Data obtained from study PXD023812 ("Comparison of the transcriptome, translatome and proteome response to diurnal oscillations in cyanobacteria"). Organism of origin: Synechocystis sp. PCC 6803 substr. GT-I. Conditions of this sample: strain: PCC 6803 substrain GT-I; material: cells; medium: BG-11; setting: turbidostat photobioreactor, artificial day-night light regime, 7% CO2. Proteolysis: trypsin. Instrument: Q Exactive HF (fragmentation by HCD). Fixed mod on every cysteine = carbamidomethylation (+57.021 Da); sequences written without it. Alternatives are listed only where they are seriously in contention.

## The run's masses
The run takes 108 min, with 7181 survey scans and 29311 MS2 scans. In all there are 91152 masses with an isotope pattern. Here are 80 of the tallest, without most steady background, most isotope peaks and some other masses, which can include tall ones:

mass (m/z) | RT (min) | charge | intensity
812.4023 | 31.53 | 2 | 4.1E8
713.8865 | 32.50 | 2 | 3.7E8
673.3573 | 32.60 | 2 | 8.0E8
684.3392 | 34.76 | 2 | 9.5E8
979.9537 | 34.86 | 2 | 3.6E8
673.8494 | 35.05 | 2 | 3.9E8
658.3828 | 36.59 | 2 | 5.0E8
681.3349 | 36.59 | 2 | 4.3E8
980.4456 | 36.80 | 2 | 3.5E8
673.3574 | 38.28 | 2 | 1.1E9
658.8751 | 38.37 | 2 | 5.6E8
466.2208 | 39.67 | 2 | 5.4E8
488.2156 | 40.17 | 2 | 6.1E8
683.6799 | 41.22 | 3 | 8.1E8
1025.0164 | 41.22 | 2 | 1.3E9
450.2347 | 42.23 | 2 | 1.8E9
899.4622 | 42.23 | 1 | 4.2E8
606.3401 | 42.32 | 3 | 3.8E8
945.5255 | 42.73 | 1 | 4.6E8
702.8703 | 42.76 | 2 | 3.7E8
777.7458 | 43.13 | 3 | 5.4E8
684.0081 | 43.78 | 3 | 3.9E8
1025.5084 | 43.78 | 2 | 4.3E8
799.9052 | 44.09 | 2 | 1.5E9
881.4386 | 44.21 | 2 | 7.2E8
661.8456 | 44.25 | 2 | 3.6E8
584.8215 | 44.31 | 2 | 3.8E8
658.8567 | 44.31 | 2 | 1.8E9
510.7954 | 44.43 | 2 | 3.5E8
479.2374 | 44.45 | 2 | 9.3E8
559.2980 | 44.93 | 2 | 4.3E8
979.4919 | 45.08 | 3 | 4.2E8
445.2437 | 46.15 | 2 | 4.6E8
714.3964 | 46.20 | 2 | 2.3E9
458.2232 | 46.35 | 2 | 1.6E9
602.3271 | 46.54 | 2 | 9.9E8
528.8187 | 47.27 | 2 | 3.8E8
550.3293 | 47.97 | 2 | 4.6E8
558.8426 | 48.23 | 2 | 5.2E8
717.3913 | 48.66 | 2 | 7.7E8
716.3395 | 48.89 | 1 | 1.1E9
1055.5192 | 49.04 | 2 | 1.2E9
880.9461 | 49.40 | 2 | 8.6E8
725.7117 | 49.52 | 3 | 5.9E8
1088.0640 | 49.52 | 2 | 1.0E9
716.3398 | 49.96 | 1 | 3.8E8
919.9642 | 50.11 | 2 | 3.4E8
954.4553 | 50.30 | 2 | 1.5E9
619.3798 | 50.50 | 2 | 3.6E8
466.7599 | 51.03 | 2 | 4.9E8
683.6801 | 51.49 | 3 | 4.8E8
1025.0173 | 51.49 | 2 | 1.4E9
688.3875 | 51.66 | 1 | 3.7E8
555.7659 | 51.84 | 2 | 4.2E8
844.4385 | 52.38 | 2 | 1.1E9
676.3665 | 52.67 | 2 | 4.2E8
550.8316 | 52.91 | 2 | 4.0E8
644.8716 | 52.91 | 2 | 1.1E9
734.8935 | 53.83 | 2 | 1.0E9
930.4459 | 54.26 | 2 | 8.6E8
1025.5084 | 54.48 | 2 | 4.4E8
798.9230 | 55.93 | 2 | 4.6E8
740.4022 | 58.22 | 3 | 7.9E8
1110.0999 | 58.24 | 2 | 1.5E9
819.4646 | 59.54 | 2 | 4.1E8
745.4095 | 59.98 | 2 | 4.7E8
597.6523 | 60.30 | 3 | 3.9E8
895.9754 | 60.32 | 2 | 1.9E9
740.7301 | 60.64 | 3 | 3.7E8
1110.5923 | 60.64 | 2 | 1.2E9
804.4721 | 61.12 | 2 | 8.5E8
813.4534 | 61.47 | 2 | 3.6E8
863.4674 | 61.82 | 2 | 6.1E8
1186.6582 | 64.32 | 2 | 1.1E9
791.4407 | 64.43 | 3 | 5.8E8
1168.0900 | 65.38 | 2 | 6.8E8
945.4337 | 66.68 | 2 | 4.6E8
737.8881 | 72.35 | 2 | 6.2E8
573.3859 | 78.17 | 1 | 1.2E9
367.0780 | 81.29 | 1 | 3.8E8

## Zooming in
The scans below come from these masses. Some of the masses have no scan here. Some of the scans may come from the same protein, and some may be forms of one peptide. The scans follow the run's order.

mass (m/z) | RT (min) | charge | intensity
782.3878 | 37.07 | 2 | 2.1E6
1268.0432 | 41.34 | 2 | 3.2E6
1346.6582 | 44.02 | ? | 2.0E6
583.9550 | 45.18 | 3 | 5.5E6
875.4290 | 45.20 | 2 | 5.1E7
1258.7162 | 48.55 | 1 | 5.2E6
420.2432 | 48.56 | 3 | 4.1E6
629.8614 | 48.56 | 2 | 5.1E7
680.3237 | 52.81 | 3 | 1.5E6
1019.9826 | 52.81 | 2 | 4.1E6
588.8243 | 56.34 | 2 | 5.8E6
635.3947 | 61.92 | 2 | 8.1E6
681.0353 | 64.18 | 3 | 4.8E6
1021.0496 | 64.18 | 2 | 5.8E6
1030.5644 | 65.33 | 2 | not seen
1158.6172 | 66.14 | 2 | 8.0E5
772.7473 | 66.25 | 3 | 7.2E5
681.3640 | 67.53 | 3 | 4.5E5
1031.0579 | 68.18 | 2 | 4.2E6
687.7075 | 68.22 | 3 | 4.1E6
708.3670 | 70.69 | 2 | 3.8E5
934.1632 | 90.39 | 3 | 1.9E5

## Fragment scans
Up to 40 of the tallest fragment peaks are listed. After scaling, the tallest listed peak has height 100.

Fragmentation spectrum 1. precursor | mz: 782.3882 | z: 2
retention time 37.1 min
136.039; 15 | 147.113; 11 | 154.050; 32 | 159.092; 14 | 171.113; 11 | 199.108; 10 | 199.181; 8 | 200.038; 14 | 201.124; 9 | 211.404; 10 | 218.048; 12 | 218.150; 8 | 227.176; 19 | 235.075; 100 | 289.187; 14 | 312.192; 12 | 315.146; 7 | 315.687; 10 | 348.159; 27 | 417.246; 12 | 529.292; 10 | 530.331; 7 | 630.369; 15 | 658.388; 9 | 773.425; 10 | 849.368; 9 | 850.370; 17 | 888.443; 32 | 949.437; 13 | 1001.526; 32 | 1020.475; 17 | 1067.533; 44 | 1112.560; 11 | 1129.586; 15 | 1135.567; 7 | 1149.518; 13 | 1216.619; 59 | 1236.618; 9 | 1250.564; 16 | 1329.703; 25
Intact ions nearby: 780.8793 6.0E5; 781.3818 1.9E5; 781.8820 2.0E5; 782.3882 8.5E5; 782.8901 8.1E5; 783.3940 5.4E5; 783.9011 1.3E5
Top candidate: SM(+15.99)ISQLDDQLQAAK
Posterior probability: 0.99
Matched peaks:
147.113	y1
218.150	y2
289.187	y3
417.246	y4
530.331	y5
658.388	y6
888.443	y8
1001.526	y9
1129.586	y10
1216.619	y11
1329.703	y12
235.075	b2
348.159	b3
201.124	y2-NH3
1112.560	y10-NH3

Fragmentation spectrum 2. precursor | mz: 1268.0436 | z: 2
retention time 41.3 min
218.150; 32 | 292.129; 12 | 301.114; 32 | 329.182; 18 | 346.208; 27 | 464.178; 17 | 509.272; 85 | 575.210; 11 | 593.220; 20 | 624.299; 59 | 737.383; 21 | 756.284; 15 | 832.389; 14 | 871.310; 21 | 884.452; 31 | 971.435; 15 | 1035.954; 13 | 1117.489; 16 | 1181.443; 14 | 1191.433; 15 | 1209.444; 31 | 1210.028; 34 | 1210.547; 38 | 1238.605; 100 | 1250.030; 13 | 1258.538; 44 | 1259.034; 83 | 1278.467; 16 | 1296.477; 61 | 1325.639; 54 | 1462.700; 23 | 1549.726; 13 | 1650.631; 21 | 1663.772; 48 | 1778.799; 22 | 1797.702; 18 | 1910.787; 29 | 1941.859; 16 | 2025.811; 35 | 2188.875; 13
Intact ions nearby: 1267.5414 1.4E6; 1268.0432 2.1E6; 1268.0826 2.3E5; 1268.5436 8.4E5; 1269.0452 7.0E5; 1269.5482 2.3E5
Top candidate: N(+0.98)GQYEYDGGSHSPQEFIDYQAK isolated at M+1
Posterior probability: 0.90
Matched peaks:
218.150	y2
346.208	y3
509.272	y4
624.299	y5
737.383	y6
884.452	y7
1238.605	y10
1325.639	y11
1462.700	y12
1549.726	y13
1663.772	y15
832.389	y15^2
1778.799	y16
1941.859	y17
971.435	y17^2
1035.954	y18^2
1117.489	y19^2
1210.028	y21^2
301.114	b3
464.178	b4
593.220	b5
756.284	b6
871.310	b7
1209.444	b11
1296.477	b12
1650.631	b15
1797.702	b16
1910.787	b17
2025.811	b18
2188.875	b19
329.182	y3-NH3
575.210	b5-H2O
1191.433	b11-H2O
1278.467	b12-H2O
1181.443	a11
1258.538	precursor-H2O^2
1259.034	precursor-NH3^2
292.129	internal-QY

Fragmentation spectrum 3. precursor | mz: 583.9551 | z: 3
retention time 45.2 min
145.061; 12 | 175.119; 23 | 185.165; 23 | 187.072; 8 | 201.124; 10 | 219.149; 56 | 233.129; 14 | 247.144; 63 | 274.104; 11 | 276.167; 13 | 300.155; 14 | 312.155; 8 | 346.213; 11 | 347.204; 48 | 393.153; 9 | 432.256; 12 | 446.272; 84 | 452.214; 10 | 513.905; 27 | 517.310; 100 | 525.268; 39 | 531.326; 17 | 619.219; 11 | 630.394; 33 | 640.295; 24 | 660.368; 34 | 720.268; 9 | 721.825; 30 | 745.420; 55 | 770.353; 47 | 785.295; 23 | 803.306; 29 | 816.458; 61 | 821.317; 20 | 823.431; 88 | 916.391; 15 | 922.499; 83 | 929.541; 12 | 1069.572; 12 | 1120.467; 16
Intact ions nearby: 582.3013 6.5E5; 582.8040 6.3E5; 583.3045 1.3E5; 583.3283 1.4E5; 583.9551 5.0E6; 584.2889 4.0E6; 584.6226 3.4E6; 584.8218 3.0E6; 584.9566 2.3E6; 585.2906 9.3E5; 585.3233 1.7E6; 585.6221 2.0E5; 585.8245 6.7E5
Top candidate: SGETEDTTIADLAVATR
Posterior probability: 0.99
Matched peaks:
175.119	y1
276.167	y2
347.204	y3
446.272	y4
517.310	y5
630.394	y6
745.420	y7
816.458	y8
929.541	y9
145.061	b2
274.104	b3
619.219	b6
720.268	b7
821.317	b8
1120.467	b11
803.306	b8-H2O
916.391	b9-H2O
187.072	internal-GE
300.155	internal-IAD
Probable second peptide in the scan: VFVYEVSGLR (2+, m/z 584.82): b2 247.144, b3 346.213, y4 432.256, y5 531.326, y6 660.368, y7 823.431, y8 922.499, y9 1069.572

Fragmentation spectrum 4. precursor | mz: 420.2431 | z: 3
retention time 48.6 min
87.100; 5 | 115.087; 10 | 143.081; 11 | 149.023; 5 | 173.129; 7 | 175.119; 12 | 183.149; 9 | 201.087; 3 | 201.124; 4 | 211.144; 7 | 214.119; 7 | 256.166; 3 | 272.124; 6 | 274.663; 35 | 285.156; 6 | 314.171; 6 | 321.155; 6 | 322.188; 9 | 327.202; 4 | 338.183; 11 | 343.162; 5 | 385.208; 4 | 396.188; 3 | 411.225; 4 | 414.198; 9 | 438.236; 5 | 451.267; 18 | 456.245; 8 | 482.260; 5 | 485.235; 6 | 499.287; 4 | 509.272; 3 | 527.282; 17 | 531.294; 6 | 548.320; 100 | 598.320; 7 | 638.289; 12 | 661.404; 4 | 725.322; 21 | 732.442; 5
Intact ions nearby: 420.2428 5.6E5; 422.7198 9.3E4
Top candidate: AAAAELAIPLYR
Posterior probability: 0.99
Matched peaks:
175.119	y1
338.183	y2
451.267	y3
548.320	y4
274.663	y4^2
661.404	y5
732.442	y6
143.081	b2
214.119	b3
285.156	b4
414.198	b5
527.282	b6
598.320	b7
321.155	y2-NH3
531.294	y4-NH3
396.188	b5-H2O
509.272	b6-H2O
115.087	a2
499.287	a6
183.149	internal-IP-CO
201.087	internal-AE
211.144	internal-IP
272.124	internal-AAE
314.171	internal-AEL
343.162	internal-AAAE
385.208	internal-AAEL

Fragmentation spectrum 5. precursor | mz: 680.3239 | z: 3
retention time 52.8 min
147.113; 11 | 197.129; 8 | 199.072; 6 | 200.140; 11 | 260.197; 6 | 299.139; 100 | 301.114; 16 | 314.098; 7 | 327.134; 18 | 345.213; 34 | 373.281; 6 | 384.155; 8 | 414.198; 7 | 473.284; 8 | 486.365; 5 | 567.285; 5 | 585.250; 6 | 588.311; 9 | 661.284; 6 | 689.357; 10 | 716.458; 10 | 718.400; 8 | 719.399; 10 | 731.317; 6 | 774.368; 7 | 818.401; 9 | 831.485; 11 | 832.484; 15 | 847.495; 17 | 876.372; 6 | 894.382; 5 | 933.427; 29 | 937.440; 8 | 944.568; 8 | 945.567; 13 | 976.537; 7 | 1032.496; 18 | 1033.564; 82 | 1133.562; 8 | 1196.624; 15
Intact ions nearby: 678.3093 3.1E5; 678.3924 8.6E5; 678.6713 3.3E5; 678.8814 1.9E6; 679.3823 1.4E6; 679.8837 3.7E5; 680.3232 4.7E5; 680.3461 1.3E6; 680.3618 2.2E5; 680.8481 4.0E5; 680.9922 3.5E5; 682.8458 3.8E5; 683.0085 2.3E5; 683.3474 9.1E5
Top candidate: ESASDIQYLVDETDQVAR
Posterior probability: 0.90
Matched peaks:
473.284	y4
588.311	y5
689.357	y6
818.401	y7
933.427	y8
1032.496	y9
731.317	b7
894.382	b8
199.072	b2-H2O
585.250	b6-H2O
876.372	b8-H2O
Probable second peptide in the scan: YYGEMTELLLK (2+, m/z 680.35): y1 147.113, y2 260.197, b2 327.134, y3 373.281, b3 384.155, y4 486.365, y6 716.458, y7 847.495, y8 976.537, y9 1033.564, y10 1196.624

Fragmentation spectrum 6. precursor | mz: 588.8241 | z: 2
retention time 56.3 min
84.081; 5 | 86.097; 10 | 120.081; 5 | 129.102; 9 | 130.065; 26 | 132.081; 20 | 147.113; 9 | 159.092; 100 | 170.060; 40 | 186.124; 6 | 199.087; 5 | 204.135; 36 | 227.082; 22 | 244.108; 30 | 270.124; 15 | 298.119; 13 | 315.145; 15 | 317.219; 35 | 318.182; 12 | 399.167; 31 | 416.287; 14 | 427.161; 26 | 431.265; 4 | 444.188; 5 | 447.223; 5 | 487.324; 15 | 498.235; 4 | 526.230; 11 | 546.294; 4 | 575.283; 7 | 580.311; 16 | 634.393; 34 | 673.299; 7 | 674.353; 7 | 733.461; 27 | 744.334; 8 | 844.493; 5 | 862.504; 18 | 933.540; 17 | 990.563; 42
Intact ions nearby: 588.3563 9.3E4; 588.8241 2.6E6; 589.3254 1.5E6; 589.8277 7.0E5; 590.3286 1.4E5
Top candidate: WGAEVFAVLGK
Posterior probability: 0.99
Matched peaks:
147.113	y1
204.135	y2
317.219	y3
416.287	y4
487.324	y5
634.393	y6
733.461	y7
862.504	y8
933.540	y9
990.563	y10
244.108	b2
315.145	b3
444.188	b4
129.102	y1-H2O
186.124	y2-H2O
844.493	y8-H2O
580.311	precursor-NH3^2
318.182	internal-VFA
431.265	internal-FAVL
447.223	internal-AEVF
84.081	immonium K-NH3
86.097	immonium L/I
120.081	immonium F
159.092	immonium W

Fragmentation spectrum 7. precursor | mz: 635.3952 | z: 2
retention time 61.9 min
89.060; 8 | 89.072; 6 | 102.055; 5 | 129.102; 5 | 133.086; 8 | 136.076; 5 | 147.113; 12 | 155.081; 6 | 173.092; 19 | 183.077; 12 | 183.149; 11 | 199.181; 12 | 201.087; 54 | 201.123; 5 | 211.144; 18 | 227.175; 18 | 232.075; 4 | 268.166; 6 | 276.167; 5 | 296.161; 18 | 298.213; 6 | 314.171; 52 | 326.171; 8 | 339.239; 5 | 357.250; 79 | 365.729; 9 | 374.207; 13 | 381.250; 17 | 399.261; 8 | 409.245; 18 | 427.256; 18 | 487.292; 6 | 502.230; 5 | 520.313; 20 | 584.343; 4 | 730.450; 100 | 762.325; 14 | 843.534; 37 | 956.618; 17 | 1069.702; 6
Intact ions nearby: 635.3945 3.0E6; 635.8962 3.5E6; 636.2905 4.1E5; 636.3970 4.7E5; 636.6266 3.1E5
Top candidate: EALLLPLYPLK
Posterior probability: 0.99
Matched peaks:
147.113	y1
357.250	y3
520.313	y4
730.450	y6
365.729	y6^2
843.534	y7
956.618	y8
1069.702	y9
201.087	b2
314.171	b3
427.256	b4
129.102	y1-H2O
339.239	y3-H2O
183.077	b2-H2O
296.161	b3-H2O
409.245	b4-H2O
102.055	a1
173.092	a2
399.261	a4
183.149	internal-LP-CO
199.181	internal-LL-CO
211.144	internal-LP
227.175	internal-LL
298.213	internal-ALL
374.207	internal-PLY
487.292	internal-LPLY
584.343	internal-PLYPL
136.076	immonium Y

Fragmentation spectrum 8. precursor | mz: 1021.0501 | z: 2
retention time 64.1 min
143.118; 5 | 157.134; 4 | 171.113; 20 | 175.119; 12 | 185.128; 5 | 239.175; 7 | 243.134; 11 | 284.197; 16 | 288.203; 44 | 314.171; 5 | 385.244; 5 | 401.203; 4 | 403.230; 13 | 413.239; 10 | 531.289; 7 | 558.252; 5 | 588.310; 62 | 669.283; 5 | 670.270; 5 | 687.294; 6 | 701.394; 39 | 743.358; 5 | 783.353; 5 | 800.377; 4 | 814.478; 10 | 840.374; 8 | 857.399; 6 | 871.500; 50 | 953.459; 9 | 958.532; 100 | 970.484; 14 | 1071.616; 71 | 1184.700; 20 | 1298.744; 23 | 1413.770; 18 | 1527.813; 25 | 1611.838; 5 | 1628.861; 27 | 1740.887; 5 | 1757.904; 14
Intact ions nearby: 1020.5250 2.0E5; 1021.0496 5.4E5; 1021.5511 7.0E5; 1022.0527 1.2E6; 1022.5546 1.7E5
Top candidate: VAIETNDNLLSGLLGQDLR
Posterior probability: 0.99
Matched peaks:
175.119	y1
288.203	y2
403.230	y3
531.289	y4
588.310	y5
701.394	y6
814.478	y7
871.500	y8
958.532	y9
1071.616	y10
1184.700	y11
1298.744	y12
1413.770	y13
1527.813	y14
1628.861	y15
1757.904	y16
171.113	b2
284.197	b3
413.239	b4
743.358	b7
857.399	b8
970.484	b9
1611.838	y15-NH3
1740.887	y16-NH3
840.374	b8-NH3
953.459	b9-NH3
143.118	a2
385.244	a4
157.134	internal-AI-CO
185.128	internal-AI
243.134	internal-IE
314.171	internal-AIE

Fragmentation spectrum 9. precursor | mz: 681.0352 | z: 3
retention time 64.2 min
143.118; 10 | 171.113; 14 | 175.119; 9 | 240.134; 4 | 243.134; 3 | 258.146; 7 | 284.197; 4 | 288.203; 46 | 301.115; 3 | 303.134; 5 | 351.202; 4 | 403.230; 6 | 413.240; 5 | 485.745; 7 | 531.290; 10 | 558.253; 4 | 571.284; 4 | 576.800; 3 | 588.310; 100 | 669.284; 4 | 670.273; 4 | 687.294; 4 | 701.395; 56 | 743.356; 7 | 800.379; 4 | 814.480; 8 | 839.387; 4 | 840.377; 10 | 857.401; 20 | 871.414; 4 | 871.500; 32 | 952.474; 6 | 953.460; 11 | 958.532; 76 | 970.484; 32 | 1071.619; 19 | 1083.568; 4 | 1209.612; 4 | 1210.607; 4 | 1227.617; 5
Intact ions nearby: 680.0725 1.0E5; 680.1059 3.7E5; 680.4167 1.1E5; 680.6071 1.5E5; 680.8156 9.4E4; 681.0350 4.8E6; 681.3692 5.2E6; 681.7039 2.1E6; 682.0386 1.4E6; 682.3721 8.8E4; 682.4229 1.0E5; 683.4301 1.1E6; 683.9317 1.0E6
Same neutral mass as scan 8, at another charge and at about the same time. The peaks in common include scan 8's y3, y4, y5, y6, y7, y8, y9 and y10.
Top candidate: VAIETNDNLLSGLLGQDLR
Posterior probability: 0.99
Matched peaks:
175.119	y1
288.203	y2
403.230	y3
531.290	y4
588.310	y5
701.395	y6
351.202	y6^2
814.480	y7
871.500	y8
958.532	y9
1071.619	y10
171.113	b2
284.197	b3
413.240	b4
743.356	b7
857.401	b8
970.484	b9
1083.568	b10
1227.617	b12
571.284	y5-NH3
839.387	b8-H2O
840.377	b8-NH3
952.474	b9-H2O
953.460	b9-NH3
1209.612	b12-H2O
143.118	a2
240.134	internal-LSG-H2O
243.134	internal-IE
258.146	internal-LSG
301.115	internal-GQD
1210.607	b12-H2O isotope

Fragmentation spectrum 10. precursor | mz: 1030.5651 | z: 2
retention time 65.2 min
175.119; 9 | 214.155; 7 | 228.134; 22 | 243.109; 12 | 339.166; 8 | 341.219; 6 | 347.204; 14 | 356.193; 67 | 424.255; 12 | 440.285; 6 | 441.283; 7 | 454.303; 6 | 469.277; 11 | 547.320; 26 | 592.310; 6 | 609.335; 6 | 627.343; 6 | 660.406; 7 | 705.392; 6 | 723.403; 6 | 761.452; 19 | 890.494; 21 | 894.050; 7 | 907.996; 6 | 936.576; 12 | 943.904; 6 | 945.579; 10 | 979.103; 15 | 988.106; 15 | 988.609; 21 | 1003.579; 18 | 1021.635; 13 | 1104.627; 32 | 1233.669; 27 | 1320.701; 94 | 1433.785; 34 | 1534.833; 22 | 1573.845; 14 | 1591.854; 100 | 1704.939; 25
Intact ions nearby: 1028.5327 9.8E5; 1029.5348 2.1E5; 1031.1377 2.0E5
Top candidate: LNQIGTLSETLETISLATR
Posterior probability: 0.99
Matched peaks:
175.119	y1
347.204	y3
547.320	y5
660.406	y6
761.452	y7
890.494	y8
1003.579	y9
1104.627	y10
1233.669	y11
1320.701	y12
1433.785	y13
1534.833	y14
1591.854	y15
1704.939	y16
228.134	b2
356.193	b3
469.277	b4
627.343	b6
1573.845	y15-H2O
907.996	y17-H2O^2
339.166	b3-NH3
609.335	b6-H2O
723.403	b7-NH3
441.283	a4
243.109	internal-NQ

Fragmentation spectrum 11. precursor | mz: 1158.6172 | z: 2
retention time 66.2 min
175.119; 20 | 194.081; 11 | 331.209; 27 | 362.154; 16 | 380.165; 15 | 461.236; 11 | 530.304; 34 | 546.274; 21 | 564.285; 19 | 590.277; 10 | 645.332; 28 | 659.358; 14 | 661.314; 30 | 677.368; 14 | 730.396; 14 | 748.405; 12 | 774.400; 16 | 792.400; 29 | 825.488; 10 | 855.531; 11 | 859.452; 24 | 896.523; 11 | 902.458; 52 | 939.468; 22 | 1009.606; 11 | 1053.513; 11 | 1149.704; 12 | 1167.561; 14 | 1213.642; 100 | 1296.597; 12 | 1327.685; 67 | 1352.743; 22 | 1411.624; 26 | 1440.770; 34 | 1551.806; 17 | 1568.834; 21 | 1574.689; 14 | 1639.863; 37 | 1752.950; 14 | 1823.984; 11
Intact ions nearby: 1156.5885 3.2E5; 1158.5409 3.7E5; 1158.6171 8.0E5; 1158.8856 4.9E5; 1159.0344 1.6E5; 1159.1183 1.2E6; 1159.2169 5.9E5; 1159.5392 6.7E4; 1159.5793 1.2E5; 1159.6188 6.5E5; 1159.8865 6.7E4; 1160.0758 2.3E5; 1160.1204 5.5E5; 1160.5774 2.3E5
Top candidate: MFTIALAQLNPTIGAIAENAEK
Posterior probability: 0.99
Matched peaks:
461.236	y4
590.277	y5
661.314	y6
774.400	y7
902.458	y9
1213.642	y12
1327.685	y13
1440.770	y14
1568.834	y15
1639.863	y16
1752.950	y17
1823.984	y18
380.165	b3
564.285	b5
677.368	b6
748.405	b7
1551.806	y15-NH3
362.154	b3-H2O
546.274	b5-H2O
659.358	b6-H2O
730.396	b7-H2O

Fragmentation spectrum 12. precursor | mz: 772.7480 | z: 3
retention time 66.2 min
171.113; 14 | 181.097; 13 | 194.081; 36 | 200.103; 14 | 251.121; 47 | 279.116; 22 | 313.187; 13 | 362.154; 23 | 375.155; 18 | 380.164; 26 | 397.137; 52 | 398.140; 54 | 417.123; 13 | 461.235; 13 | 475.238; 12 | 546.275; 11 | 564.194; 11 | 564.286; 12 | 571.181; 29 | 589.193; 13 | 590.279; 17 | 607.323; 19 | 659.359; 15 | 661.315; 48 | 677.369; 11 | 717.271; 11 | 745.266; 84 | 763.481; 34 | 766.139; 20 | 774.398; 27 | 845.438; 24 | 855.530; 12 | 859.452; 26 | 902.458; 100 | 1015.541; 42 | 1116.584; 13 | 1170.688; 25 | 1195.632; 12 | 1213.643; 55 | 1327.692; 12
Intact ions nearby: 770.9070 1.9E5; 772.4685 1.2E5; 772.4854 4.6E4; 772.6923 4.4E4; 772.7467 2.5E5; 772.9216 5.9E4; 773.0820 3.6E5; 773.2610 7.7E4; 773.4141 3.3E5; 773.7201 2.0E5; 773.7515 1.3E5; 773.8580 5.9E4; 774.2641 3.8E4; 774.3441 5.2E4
Same neutral mass as scan 11, at another charge and at about the same time. Shared peaks include scan 11's b6, y4, y5, y6, y7, y9, y12 and y13.
Top candidate: MFTIALAQLNPTIGAIAENAEK
Posterior probability: 0.99
Matched peaks:
461.235	y4
590.279	y5
661.315	y6
774.398	y7
845.438	y8
902.458	y9
1015.541	y10
1116.584	y11
1213.643	y12
607.323	y12^2
1327.692	y13
279.116	b2
380.164	b3
564.286	b5
677.369	b6
1195.632	y12-H2O
362.154	b3-H2O
475.238	b4-H2O
546.275	b5-H2O
659.359	b6-H2O
251.121	a2
171.113	internal-IG
200.103	internal-AQ
313.187	internal-LAQ

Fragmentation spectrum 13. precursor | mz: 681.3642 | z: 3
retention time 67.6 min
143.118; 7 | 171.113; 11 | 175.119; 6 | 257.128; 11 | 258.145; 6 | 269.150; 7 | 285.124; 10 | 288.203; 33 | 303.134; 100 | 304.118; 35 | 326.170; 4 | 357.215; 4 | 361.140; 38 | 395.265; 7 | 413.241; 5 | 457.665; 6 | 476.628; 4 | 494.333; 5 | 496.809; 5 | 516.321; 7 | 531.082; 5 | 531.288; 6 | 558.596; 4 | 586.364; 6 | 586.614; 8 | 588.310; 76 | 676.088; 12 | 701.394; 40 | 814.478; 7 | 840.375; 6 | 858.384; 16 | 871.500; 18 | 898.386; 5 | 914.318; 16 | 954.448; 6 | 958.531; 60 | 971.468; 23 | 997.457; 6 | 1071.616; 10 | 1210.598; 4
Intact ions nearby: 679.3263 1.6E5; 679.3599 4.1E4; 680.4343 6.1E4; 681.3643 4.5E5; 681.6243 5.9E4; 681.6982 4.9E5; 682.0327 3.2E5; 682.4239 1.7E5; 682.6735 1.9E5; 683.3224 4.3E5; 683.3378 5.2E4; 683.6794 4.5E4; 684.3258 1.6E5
Top candidate: VAIETN(+0.98)DNLLSGLLGQDLR
Posterior probability: 0.50
Could also be: VAIETNDN(+0.98)LLSGLLGQDLR, probability 0.45
Too few site-determining ions to place the modification firmly.
Matched peaks under the best match:
175.119	y1
288.203	y2
531.288	y4
588.310	y5
701.394	y6
814.478	y7
871.500	y8
958.531	y9
1071.616	y10
171.113	b2
413.241	b4
858.384	b8
971.468	b9
840.375	b8-H2O
954.448	b9-NH3
1210.598	b12-H2O
143.118	a2
258.145	internal-LSG

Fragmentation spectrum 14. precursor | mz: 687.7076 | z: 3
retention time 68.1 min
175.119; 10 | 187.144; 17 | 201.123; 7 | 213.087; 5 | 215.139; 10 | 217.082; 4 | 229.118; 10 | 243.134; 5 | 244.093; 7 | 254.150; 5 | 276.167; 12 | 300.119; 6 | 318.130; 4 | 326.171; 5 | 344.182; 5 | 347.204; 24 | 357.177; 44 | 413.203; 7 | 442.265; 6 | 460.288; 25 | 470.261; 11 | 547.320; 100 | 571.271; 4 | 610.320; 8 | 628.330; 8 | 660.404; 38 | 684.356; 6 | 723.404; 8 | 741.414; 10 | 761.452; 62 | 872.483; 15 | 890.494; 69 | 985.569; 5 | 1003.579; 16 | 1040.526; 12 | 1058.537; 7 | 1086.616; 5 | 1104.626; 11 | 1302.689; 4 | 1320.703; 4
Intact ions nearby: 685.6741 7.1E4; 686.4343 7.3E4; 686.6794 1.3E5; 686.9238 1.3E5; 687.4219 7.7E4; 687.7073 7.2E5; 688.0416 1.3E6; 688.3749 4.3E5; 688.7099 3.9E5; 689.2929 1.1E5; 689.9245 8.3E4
Compared with scan 10, this peptide measures about 0.99 Da heavier. The peaks in common include that scan's y3, y5, y6, y7, y8, y9, y10 and y12. Shifted by that mass: scan 10's b2 to 229.118, b3 to 357.177, b4 to 470.261, b6 to 628.330.
Top candidate: LN(+0.98)QIGTLSETLETISLATR
Posterior probability: 0.95
Matched peaks:
175.119	y1
276.167	y2
347.204	y3
460.288	y4
547.320	y5
660.404	y6
761.452	y7
890.494	y8
1003.579	y9
1104.626	y10
1320.703	y12
229.118	b2
357.177	b3
470.261	b4
628.330	b6
741.414	b7
1058.537	b10
872.483	y8-H2O
985.569	y9-H2O
1086.616	y10-H2O
1302.689	y12-H2O
610.320	b6-H2O
723.404	b7-H2O
1040.526	b10-H2O
201.123	a2
442.265	a4
187.144	internal-TL-CO
215.139	internal-TL
217.082	internal-SE
243.134	internal-LE
244.093	internal-N(+0.98)Q
300.119	internal-SET-H2O
318.130	internal-SET
326.171	internal-ETL-H2O
344.182	internal-ETL

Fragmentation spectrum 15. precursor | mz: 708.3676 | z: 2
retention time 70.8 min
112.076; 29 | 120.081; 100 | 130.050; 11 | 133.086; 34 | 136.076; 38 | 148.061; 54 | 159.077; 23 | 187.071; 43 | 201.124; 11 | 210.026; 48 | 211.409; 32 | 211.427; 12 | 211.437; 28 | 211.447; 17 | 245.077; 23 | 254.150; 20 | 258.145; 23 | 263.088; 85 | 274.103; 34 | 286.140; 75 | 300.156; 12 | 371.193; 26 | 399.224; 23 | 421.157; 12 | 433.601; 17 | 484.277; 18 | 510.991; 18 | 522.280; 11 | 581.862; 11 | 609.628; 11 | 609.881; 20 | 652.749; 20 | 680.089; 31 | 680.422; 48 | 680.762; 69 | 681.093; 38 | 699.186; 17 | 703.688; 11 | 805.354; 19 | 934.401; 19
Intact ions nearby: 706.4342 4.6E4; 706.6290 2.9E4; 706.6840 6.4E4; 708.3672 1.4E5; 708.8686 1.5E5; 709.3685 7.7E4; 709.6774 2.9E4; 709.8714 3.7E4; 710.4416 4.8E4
Top candidate: GEVLLDLAALSADE
Posterior probability: 0.90
Matched peaks:
148.061	y1
263.088	y2
421.157	y4
187.071	b2
286.140	b3
399.224	b4
130.050	y1-H2O
245.077	y2-H2O
159.077	a2
258.145	a3
274.103	internal-SAD
300.156	internal-DLA
371.193	internal-DLAA

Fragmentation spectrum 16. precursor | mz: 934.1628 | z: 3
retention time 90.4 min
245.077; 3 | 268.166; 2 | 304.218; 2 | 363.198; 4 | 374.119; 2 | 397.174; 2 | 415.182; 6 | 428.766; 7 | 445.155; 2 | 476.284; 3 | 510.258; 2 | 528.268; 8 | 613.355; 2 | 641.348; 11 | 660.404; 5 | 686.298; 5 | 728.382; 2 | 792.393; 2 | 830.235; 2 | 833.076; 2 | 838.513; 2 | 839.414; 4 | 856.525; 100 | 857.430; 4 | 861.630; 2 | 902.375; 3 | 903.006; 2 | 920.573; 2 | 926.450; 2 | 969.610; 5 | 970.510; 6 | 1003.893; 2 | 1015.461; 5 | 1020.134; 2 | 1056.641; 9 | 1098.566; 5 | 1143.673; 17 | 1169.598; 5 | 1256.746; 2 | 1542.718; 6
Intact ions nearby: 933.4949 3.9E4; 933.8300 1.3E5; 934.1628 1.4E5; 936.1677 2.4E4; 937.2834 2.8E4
Top candidate: N(+0.98)GLELLSELQADEELSSIPVALLTSR isolated at M+2
Posterior probability: 0.90
Matched peaks:
363.198	y3
476.284	y4
660.404	y6
856.525	y8
428.766	y8^2
969.610	y9
1056.641	y10
1143.673	y11
1256.746	y12
415.182	b4
528.268	b5
641.348	b6
728.382	b7
857.430	b8
970.510	b9
1098.566	b10
1169.598	b11
1542.718	b14
838.513	y8-H2O
397.174	b4-H2O
510.258	b5-H2O
839.414	b8-H2O
613.355	a6
245.077	internal-DE
268.166	internal-PVA
374.119	internal-DEE
445.155	internal-ADEE

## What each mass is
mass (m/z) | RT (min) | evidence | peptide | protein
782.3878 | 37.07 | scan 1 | SM(+15.99)ISQLDDQLQAAK | Ferredoxin (P74447)
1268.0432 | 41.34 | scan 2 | N(+0.98)GQYEYDGGSHSPQEFIDYQAK isolated at M+1 | eno
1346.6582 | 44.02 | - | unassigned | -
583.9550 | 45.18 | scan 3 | SGETEDTTIADLAVATR | eno
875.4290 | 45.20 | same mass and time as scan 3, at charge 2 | SGETEDTTIADLAVATR | eno
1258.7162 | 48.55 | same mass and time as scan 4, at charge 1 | AAAAELAIPLYR | eno
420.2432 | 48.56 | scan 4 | AAAAELAIPLYR | eno
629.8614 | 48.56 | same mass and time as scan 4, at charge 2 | AAAAELAIPLYR | eno
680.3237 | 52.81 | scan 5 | ESASDIQYLVDETDQVAR | histidine kinase (Q55527)
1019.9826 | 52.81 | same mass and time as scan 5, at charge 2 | ESASDIQYLVDETDQVAR | histidine kinase (Q55527)
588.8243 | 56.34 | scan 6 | WGAEVFAVLGK | eno
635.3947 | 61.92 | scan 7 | EALLLPLYPLK | histidine kinase (Q55527)
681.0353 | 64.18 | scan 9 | VAIETNDNLLSGLLGQDLR | Ferredoxin (P74447)
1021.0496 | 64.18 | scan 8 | VAIETNDNLLSGLLGQDLR | Ferredoxin (P74447)
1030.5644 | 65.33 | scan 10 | LNQIGTLSETLETISLATR | eno
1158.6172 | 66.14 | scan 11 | MFTIALAQLNPTIGAIAENAEK | nadE
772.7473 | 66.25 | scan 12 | MFTIALAQLNPTIGAIAENAEK | nadE
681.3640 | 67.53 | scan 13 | VAIETN(+0.98)DNLLSGLLGQDLR (site uncertain) | Ferredoxin (P74447)
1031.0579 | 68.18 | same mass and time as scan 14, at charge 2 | LN(+0.98)QIGTLSETLETISLATR | eno
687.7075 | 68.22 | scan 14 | LN(+0.98)QIGTLSETLETISLATR | eno
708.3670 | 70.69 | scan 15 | GEVLLDLAALSADE | histidine kinase (Q55527)
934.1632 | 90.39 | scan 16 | N(+0.98)GLELLSELQADEELSSIPVALLTSR isolated at M+2 | histidine kinase (Q55527)

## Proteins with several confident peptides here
- Scans 1, 8, 9 and 13: 2 peptides of Ferredoxin (slr0148, P74447). These scans cover residues 40-58 and 164-177 of its 186 residues.
- Scans 2, 3, 4, 6, 10 and 14: 5 peptides of Enolase (eno, P77972). These scans cover residues 126-137, 186-196, 257-278, 342-360 and 371-387 of its 432 residues.
- Scans 5, 7, 15 and 16: 4 peptides of histidine kinase (slr0322, Q55527). These scans cover residues 404-421, 673-683, 858-883 and 1082-1095 of its 1095 residues.